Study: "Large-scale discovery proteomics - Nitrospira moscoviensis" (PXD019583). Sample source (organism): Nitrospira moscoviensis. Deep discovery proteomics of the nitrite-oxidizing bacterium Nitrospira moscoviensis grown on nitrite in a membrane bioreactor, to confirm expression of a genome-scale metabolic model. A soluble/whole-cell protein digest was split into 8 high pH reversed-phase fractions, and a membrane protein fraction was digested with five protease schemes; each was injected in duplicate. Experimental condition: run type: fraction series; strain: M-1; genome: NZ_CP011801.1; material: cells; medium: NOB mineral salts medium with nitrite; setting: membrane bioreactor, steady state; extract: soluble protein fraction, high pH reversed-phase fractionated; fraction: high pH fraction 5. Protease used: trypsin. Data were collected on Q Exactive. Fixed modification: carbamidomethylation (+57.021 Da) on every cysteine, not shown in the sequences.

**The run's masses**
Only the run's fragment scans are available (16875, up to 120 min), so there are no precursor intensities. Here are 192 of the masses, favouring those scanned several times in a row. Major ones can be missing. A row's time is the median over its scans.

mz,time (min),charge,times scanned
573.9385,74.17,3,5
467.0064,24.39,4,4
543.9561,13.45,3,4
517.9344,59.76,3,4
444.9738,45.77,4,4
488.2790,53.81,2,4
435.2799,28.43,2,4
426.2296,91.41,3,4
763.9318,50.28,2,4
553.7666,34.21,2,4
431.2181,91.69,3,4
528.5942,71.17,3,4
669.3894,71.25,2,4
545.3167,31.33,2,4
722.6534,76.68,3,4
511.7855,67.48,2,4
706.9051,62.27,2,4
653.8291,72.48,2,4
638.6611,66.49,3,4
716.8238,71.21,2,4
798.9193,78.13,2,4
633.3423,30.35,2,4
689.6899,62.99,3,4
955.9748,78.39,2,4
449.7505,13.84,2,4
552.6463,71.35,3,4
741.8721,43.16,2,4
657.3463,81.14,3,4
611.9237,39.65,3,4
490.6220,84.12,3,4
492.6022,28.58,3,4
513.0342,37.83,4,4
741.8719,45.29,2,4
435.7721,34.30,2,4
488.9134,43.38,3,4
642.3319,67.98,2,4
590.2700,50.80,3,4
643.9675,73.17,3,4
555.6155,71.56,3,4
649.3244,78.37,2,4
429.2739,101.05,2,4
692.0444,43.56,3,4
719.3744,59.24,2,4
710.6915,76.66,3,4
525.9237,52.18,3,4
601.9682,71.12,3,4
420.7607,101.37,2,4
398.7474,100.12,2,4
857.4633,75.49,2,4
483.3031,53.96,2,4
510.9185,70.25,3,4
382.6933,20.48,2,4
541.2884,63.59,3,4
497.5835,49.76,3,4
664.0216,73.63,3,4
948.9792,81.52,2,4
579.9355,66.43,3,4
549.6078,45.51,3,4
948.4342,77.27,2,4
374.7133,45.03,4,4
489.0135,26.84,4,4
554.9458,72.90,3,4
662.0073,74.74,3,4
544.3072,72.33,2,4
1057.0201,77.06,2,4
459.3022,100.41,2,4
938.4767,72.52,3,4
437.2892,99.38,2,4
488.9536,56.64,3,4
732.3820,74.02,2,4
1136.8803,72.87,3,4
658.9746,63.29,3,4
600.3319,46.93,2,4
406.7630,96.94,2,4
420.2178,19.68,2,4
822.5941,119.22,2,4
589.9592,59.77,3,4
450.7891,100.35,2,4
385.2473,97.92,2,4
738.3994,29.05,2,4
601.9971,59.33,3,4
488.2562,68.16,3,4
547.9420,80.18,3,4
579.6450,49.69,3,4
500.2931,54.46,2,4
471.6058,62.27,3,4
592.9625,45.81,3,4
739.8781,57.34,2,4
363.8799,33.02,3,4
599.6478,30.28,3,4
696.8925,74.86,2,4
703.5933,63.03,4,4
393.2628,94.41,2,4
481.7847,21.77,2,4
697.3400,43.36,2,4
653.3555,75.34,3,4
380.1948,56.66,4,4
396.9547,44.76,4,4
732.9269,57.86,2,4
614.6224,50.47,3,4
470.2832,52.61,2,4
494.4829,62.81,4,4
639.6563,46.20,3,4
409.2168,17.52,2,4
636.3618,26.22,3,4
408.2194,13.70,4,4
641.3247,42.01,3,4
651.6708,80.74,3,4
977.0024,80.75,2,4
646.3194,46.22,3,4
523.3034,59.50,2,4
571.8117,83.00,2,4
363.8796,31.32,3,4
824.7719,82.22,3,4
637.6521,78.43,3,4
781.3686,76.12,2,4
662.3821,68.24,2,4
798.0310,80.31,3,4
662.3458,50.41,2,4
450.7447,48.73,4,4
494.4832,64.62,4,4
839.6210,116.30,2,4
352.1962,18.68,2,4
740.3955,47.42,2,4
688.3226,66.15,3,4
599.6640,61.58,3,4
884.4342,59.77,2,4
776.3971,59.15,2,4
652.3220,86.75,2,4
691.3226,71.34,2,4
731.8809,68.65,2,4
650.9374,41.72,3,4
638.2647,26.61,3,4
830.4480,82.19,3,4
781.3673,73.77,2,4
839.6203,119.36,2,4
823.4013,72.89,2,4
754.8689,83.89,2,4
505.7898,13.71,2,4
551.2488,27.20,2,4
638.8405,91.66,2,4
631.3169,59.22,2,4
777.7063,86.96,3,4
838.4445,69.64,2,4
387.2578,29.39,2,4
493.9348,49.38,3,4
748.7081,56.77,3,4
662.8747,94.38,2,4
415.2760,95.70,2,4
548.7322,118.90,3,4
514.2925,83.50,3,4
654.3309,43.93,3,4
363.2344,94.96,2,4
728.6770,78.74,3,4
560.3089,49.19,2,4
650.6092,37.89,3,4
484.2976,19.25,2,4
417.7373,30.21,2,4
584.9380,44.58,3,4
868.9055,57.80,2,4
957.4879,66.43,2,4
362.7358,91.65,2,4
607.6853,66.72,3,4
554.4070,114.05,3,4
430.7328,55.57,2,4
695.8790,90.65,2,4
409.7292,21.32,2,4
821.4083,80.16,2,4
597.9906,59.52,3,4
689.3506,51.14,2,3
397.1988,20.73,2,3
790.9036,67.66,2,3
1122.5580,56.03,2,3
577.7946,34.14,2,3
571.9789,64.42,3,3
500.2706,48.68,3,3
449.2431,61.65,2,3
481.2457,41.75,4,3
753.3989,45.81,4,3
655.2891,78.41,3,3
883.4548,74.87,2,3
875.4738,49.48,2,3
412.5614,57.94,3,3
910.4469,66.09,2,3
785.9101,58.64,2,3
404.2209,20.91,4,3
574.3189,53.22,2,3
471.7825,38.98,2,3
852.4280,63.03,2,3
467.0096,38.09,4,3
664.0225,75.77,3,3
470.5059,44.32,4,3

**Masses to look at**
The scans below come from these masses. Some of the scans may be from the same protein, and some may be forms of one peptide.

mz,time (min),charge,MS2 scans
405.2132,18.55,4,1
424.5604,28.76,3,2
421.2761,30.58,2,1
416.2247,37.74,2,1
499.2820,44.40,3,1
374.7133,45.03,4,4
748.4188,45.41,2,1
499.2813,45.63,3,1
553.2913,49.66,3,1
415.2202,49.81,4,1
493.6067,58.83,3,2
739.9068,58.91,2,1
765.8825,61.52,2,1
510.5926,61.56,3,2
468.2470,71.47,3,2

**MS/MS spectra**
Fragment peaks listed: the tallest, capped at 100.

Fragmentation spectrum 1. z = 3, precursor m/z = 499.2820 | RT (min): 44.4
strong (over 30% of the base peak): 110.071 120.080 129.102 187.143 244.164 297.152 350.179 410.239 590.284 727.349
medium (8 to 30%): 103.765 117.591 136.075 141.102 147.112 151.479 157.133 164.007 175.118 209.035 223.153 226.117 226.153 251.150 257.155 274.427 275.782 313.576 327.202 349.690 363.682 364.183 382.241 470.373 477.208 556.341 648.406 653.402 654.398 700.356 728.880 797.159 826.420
Peak assignments:
110.071	imm H
244.164	y2
297.152	int. PAGA
129.102	y1-H2O
410.239	int. PAGAI
727.349	b6-NH3
590.284	b5-NH3
477.208	b4-NH3
327.202	y7++
226.117	int. PAG
147.112	y1
363.682	b6-H2O++
226.153	y2-H2O
556.341	y6
826.420	b7-NH3
Plausible peptides:
1. QDLHIHVPAGAIPK | good

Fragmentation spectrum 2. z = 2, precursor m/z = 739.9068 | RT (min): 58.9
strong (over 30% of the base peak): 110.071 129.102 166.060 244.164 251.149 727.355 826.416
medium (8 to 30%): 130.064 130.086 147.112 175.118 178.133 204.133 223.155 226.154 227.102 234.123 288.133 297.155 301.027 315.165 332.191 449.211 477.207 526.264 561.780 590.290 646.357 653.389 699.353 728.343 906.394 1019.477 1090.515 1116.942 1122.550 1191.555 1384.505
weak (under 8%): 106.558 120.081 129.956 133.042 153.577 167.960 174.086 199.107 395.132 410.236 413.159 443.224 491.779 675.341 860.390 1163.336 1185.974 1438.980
Peak assignments:
244.164	y2
110.071	imm H
826.416	b7
129.102	y1-H2O
727.355	b6
477.207	b4
147.112	y1
226.154	y2-H2O
449.211	a4
590.290	b5
561.780	b11++
653.389	y7
130.086	y1-NH3
297.155	int. PAGA
526.264	b10++
1122.550	b11
699.353	a6
410.236	int. PAGAI
Plausible peptides:
1. (-17.03)-QDLHIHVPAGAIPK | firm

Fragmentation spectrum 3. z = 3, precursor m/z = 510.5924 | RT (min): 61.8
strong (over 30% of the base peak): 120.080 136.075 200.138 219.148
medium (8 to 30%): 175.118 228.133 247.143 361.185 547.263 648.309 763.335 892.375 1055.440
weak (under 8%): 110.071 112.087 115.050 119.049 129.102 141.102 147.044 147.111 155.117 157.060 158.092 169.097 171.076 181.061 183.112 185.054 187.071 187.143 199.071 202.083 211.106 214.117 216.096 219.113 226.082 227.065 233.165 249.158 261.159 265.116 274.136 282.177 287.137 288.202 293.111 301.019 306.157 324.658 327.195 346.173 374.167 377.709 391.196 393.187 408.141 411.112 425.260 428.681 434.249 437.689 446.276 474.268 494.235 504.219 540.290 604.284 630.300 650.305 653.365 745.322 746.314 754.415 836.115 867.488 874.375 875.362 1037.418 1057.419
Peak assignments:
120.080	imm F
175.118	y1
754.415	y6
425.260	y3
540.290	y4
867.488	y7
653.365	y5
202.083	b2
158.092	y1-NH3
185.054	b2-NH3
110.071	imm H
377.709	y6++
112.087	imm R-NH3
434.249	y7++
327.195	y5++
288.202	y2
Plausible peptides:
1. SNQDAFLTLDHLR | firm

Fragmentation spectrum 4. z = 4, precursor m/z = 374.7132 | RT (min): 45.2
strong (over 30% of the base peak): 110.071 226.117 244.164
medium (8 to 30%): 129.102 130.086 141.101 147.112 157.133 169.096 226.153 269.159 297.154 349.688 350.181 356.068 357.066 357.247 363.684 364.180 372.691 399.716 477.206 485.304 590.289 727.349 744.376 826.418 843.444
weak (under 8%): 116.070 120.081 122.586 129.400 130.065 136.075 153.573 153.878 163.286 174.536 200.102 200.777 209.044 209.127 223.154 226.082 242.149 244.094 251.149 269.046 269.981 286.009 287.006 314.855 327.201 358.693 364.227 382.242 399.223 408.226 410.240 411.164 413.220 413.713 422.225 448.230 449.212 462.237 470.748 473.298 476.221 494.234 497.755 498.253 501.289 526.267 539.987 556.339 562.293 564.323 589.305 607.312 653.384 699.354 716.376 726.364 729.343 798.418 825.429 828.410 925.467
The same neutral mass as scan 1, in a different charge state. The peaks in common include scan 1's y1, y2, y6 and y7++.
Peak assignments:
244.164	y2
110.071	imm H
226.117	int. PAG
129.102	y1-H2O
147.112	y1
727.349	b6-NH3
297.154	int. PAGA
826.418	b7-NH3
226.153	y2-H2O
477.206	b4-NH3
364.180	b6-NH3++
130.086	y1-NH3
590.289	b5-NH3
363.684	b6-H2O++
372.691	b6++
744.376	b6
169.096	int. PA
141.101	int. PA-CO
485.304	y5
357.247	y3
843.444	b7
413.220	b7-H2O++
251.149	int. LH
413.713	b7-NH3++
476.221	b4-H2O
327.201	y7++
422.225	b7++
607.312	b5
526.267	b10-NH3++
122.586	y2++
556.339	y6
589.305	b5-H2O
410.240	int. PAGAI
726.364	b6-H2O
226.082	b2-H2O
497.755	b9-NH3++
494.234	b4
223.154	int. LH-CO
462.237	b8-NH3++
825.429	b7-H2O
244.094	b2
242.149	int. GAI
200.102	int. AGA
716.376	a6
501.289	int. LHIH
470.748	b8++
Plausible peptides:
1. QDLHIHVPAGAIPK | firm

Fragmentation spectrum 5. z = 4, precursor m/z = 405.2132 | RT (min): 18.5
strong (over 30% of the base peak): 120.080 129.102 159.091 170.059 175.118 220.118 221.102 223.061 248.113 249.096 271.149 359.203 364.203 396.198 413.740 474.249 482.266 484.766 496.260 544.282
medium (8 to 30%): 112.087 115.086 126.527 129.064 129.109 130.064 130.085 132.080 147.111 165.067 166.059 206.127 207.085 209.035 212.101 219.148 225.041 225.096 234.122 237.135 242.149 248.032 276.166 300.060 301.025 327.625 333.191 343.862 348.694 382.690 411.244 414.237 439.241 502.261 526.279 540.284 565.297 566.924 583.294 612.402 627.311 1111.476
Peak assignments:
364.203	y6++
413.740	y7++
175.118	y1
474.249	y4
482.266	y8++
271.149	b3
439.241	b5
276.166	y7+++
112.087	imm R-NH3
411.244	a5
Plausible peptides:
1. GGRPAESHVPRPAMR | firm

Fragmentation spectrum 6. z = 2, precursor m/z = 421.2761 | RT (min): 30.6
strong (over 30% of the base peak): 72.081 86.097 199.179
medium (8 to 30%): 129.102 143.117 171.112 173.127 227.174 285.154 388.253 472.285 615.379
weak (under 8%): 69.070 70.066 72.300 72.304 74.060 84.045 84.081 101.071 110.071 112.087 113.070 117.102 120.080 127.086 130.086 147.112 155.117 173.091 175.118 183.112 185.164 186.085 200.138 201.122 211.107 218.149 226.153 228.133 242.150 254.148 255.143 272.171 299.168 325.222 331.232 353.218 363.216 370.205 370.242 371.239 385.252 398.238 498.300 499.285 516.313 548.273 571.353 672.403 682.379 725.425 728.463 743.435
Peak assignments:
86.097	imm L/I
72.081	imm V
199.179	a2
615.379	y6
143.117	int. GI-CO
227.174	b2
171.112	int. GI
129.102	y1-H2O
388.253	y4
285.154	int. VQG
218.149	y2
228.133	int. VQ
147.112	y1
84.081	imm K-NH3
499.285	y5-NH3
728.463	y7
516.313	y5
299.168	int. QGI
398.238	int. LVQG
370.242	y4-H2O
201.122	y2-NH3
186.085	int. QG
130.086	y1-NH3
101.071	imm Q
370.205	int. QGIA
331.232	y3
200.138	y2-H2O
84.045	imm Q-NH3
242.150	int. GIA
Plausible peptides:
1. ILVQGIAK | firm

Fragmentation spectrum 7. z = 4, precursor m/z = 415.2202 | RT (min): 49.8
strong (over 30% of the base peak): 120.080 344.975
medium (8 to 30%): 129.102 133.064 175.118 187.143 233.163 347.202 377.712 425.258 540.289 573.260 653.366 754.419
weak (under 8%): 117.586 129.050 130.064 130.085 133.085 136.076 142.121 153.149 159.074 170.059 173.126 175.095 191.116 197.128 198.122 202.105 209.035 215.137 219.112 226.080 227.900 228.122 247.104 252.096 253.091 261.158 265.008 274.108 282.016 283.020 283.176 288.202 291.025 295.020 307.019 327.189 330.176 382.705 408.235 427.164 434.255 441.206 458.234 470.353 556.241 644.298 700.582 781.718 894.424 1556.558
Relative to scan 3, this peptide measures about 128.10 Da heavier. The peaks in common include that scan's y2, y3, y4, y5, y5++, y6, y6++ and y7++. Shifted by that mass: that scan's b2 to 330.176 (b3 here).
Peak assignments:
120.080	imm F
187.143	int. LT-CO
425.258	y3
754.419	y6
540.289	y4
175.118	y1
653.366	y5
573.260	b5
233.163	int. FL-CO
377.712	y6++
215.137	int. LT
441.206	b4-NH3
288.202	y2
327.189	y5++
644.298	b6
191.116	int. AF-CO
408.235	y3-NH3
330.176	b3
261.158	int. FL
434.255	y7++
198.122	b2-H2O
219.112	int. AF
458.234	b4
253.091	int. DH
197.128	int. LT-H2O
Plausible peptides:
1. KSNQDAFLTLDHLR | firm

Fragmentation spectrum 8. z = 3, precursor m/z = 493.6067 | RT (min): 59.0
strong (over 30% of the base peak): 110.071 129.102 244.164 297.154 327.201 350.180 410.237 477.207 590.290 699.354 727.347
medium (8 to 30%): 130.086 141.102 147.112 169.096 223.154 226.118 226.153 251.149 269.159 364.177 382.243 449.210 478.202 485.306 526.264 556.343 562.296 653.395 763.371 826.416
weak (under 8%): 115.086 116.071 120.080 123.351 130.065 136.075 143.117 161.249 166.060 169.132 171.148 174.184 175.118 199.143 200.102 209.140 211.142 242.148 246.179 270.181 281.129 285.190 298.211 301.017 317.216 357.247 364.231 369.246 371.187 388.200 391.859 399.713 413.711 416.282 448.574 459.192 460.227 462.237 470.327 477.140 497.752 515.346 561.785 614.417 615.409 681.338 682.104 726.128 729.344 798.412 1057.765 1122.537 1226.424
Same neutral mass as scan 2, at another charge and at about the same time. The peaks in common include scan 2's b5, b6, b7, b10++, b11++, y1, y2 and y7.
Peak assignments:
244.164	y2
297.154	int. PAGA
477.207	b4
727.347	b6
590.290	b5
327.201	y7++
110.071	imm H
410.237	int. PAGAI
699.354	a6
129.102	y1-H2O
653.395	y7
147.112	y1
562.296	a5
449.210	a4
826.416	b7
141.102	int. PA-CO
364.177	b6++
226.118	int. PAG
556.343	y6
226.153	y2-H2O
169.096	int. PA
485.306	y5
251.149	int. LH
130.086	y1-NH3
526.264	b10++
223.154	int. LH-CO
357.247	y3
413.711	b7++
200.102	int. AGA
242.148	int. GAI
497.752	b9++
561.785	b11++
462.237	b8++
459.192	b4-H2O
211.142	int. IP
364.231	int. LHI
Plausible peptides:
1. (-17.03)-QDLHIHVPAGAIPK | firm

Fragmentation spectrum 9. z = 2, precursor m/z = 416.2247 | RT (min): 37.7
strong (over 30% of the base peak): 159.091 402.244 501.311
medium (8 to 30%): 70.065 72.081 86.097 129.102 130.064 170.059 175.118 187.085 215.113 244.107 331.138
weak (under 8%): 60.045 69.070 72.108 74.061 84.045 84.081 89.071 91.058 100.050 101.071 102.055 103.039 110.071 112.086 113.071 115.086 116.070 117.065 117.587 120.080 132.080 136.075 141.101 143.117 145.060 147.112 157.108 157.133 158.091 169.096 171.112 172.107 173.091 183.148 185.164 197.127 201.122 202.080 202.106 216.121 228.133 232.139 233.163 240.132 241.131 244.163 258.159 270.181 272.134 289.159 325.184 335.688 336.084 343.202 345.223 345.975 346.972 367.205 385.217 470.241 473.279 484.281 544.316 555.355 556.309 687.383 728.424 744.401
Peak assignments:
159.091	imm W
402.244	y4
501.311	y5
86.097	imm L/I
72.081	imm V
175.118	y1
331.138	b3
244.107	int. GW
215.113	y2-NH3
145.060	b2
60.045	a1
232.139	y2
345.223	y3
143.117	int. GI-CO
158.091	y1-NH3
117.065	a2
385.217	y4-NH3
335.688	y6-NH3++
112.086	imm R-NH3
171.112	int. GI
687.383	y6
484.281	y5-NH3
157.108	y1-H2O
270.181	int. VGI
228.133	int. GIG
Plausible peptides:
1. SGWVGIGR | firm

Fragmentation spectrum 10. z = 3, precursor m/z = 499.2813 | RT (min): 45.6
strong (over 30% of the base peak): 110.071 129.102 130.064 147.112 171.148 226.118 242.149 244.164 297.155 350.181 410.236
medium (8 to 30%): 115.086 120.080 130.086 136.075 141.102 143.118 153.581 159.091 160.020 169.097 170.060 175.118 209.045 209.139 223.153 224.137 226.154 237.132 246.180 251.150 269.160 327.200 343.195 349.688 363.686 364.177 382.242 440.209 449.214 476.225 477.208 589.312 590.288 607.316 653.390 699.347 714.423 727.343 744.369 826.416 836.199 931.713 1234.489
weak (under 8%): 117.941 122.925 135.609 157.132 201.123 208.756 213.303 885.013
Same neutral mass as scan 4, in a different charge state and at about the same time. The peaks in common include scan 4's b5, b6, y1, y2 and y7++.
Peak assignments:
110.071	imm H
244.164	y2
297.155	int. PAGA
129.102	y1-H2O
147.112	y1
410.236	int. PAGAI
242.149	int. GAI
226.118	int. PAG
653.390	y7
477.208	b4-NH3
727.343	b6-NH3
327.200	y7++
590.288	b5-NH3
363.686	b6-H2O++
476.225	b4-H2O
130.086	y1-NH3
364.177	b6-NH3++
226.154	y2-H2O
607.316	b5
744.369	b6
589.312	b5-H2O
826.416	b7-NH3
Plausible peptides:
1. QDLHIHVPAGAIPK | good

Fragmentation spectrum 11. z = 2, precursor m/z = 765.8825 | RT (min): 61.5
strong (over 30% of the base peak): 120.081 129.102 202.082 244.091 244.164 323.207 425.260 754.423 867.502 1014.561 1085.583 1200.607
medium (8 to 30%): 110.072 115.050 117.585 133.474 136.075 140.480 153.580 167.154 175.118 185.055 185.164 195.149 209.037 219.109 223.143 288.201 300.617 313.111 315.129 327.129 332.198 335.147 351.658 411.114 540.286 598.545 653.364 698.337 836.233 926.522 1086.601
Peak assignments:
425.260	y3
867.502	y7
754.423	y6
1014.561	y8
202.082	b2
120.081	imm F
244.091	int. QD
175.118	y1
110.072	imm H
540.286	y4
185.055	b2-NH3
313.111	b3-NH3
315.129	int. QDA
653.364	y5
288.201	y2
Plausible peptides:
1. SNQDAFLTLDHLR with an M+1 precursor | good
2. SNQ(+0.98)DAFLTLDHLR | speculative
Deamidation and a 13C precursor both add about 1 Da.

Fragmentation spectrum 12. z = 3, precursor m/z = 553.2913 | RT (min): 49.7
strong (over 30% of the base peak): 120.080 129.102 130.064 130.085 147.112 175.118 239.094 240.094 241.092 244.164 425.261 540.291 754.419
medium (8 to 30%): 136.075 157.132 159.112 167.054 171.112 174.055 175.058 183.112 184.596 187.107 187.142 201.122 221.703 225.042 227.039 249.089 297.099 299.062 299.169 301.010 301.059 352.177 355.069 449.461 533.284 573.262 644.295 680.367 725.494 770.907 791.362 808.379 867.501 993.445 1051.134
Same neutral mass as scan 7, in a different charge state and at about the same time. Recurring here: scan 7's b5, b6, y1, y3, y4 and y6.
Peak assignments:
120.080	imm F
754.419	y6
425.261	y3
175.118	y1
540.291	y4
644.295	b6
573.262	b5
791.362	b7
867.501	y7
Plausible peptides:
1. KSNQDAFLTLDHLR | firm

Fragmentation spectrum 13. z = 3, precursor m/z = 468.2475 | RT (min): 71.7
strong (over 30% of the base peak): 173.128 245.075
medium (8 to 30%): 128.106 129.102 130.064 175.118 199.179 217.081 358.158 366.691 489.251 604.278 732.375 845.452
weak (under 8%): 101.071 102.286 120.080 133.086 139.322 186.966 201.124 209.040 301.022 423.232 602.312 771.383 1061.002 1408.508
Peak assignments:
173.128	a2
245.075	int. DE
732.375	y5
489.251	y3
358.158	int. IDE
604.278	y4
217.081	int. DE-CO
845.452	y6
175.118	y1
366.691	y5++
201.124	b2
423.232	y6++
101.071	imm Q
Plausible peptides:
1. SIDEIIKDWQR | firm

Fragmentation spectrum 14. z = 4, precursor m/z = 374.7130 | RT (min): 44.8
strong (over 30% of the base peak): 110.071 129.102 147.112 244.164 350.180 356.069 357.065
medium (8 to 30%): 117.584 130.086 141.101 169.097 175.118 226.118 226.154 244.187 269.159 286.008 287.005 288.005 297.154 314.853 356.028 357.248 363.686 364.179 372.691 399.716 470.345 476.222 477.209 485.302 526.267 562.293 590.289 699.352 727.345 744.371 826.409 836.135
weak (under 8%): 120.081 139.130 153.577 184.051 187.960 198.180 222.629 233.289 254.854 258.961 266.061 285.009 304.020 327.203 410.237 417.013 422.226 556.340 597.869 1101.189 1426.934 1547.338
Same precursor as scan 4 and at about the same time. The peaks in common include that scan's b6++, b7++, y1, y2, y3, y5, y6 and y7++.
Peak assignments:
244.164	y2
110.071	imm H
129.102	y1-H2O
147.112	y1
727.345	b6-NH3
226.118	int. PAG
477.209	b4-NH3
364.179	b6-NH3++
297.154	int. PAGA
826.409	b7-NH3
130.086	y1-NH3
226.154	y2-H2O
363.686	b6-H2O++
590.289	b5-NH3
169.097	int. PA
372.691	b6++
744.371	b6
526.267	b10-NH3++
141.101	int. PA-CO
476.222	b4-H2O
357.248	y3
485.302	y5
422.226	b7++
556.340	y6
410.237	int. PAGAI
327.203	y7++
Plausible peptides:
1. QDLHIHVPAGAIPK | firm

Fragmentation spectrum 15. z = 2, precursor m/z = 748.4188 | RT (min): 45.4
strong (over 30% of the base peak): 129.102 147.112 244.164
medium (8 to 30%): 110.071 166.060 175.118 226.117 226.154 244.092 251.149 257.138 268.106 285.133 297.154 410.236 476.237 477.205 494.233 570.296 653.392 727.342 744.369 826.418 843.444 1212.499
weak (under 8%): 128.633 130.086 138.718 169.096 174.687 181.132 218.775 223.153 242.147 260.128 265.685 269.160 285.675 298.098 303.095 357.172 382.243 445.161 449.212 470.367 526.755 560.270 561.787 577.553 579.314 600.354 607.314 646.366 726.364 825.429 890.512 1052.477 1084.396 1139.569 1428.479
The same neutral mass as scan 14, in a different charge state. Shared peaks include scan 14's b6, y1 and y2.
Peak assignments:
244.164	y2
129.102	y1-H2O
147.112	y1
110.071	imm H
843.444	b7
826.418	b7-NH3
226.154	y2-H2O
727.342	b6-NH3
410.236	int. PAGAI
653.392	y7
297.154	int. PAGA
251.149	int. LH
494.233	b4
477.205	b4-NH3
744.369	b6
226.117	int. PAG
244.092	b2
570.296	b11++
825.429	b7-H2O
561.787	b11-NH3++
130.086	y1-NH3
607.314	b5
1139.569	b11
726.364	b6-H2O
242.147	int. GAI
357.172	b3
223.153	int. LH-CO
169.096	int. PA
Plausible peptides:
1. QDLHIHVPAGAIPK | firm

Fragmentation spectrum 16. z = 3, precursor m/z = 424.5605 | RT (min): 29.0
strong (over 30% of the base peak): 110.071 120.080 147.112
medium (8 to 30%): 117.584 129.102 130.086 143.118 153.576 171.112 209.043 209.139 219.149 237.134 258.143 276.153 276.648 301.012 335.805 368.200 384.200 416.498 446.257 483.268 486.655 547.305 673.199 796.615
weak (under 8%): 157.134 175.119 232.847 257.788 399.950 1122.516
Peak assignments:
120.080	imm F
110.071	imm H
147.112	y1
129.102	y1-H2O
446.257	y4
258.143	y2-H2O
237.134	int. VH
384.200	b3
219.149	a2
130.086	y1-NH3
276.153	y2
143.118	int. GL-CO
547.305	y5
209.139	int. VH-CO
171.112	int. GL
483.268	b4
Plausible peptides:
1. FVHVNQTGLEK | firm

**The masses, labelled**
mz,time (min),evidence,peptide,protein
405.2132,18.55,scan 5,GGRPAESHVPRPAMR,lon
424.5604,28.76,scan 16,FVHVNQTGLEK,histidine kinase (A0A0K2GGD8)
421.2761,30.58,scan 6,ILVQGIAK,lon
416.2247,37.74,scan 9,SGWVGIGR,PPM-type phosphatase domain-containing protein (A0A0K2GAA2)
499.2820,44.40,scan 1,QDLHIHVPAGAIPK,lon
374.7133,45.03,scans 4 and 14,QDLHIHVPAGAIPK,lon
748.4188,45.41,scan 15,QDLHIHVPAGAIPK,lon
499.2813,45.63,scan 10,QDLHIHVPAGAIPK,lon
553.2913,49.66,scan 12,KSNQDAFLTLDHLR,PPM-type phosphatase domain-containing protein (A0A0K2GAA2)
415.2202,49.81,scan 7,KSNQDAFLTLDHLR,PPM-type phosphatase domain-containing protein (A0A0K2GAA2)
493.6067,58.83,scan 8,(-17.03)-QDLHIHVPAGAIPK,lon
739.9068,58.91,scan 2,(-17.03)-QDLHIHVPAGAIPK,lon
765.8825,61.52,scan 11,SNQDAFLTLDHLR with an M+1 precursor,PPM-type phosphatase domain-containing protein (A0A0K2GAA2)
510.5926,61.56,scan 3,SNQDAFLTLDHLR,PPM-type phosphatase domain-containing protein (A0A0K2GAA2)
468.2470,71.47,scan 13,SIDEIIKDWQR,histidine kinase (A0A0K2GGD8)

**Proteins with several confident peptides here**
- Scans 1, 2, 4, 5, 6, 8, 10, 14 and 15: 3 peptides of Lon protease (lon, A0A0K2GGH6). These scans cover residues 100-107, 674-687 and 813-827 of its 835 residues.
- Scans 3, 7, 9, 11 and 12: 3 peptides of PPM-type phosphatase domain-containing protein (NITMOv2_1451, A0A0K2GAA2). These scans cover residues 2-9 and 17-30 of its 249 residues.
- Scans 13 and 16: 2 peptides of histidine kinase (NITMOv2_3631, A0A0K2GGD8). These scans cover residues 98-108 and 444-454 of its 1059 residues.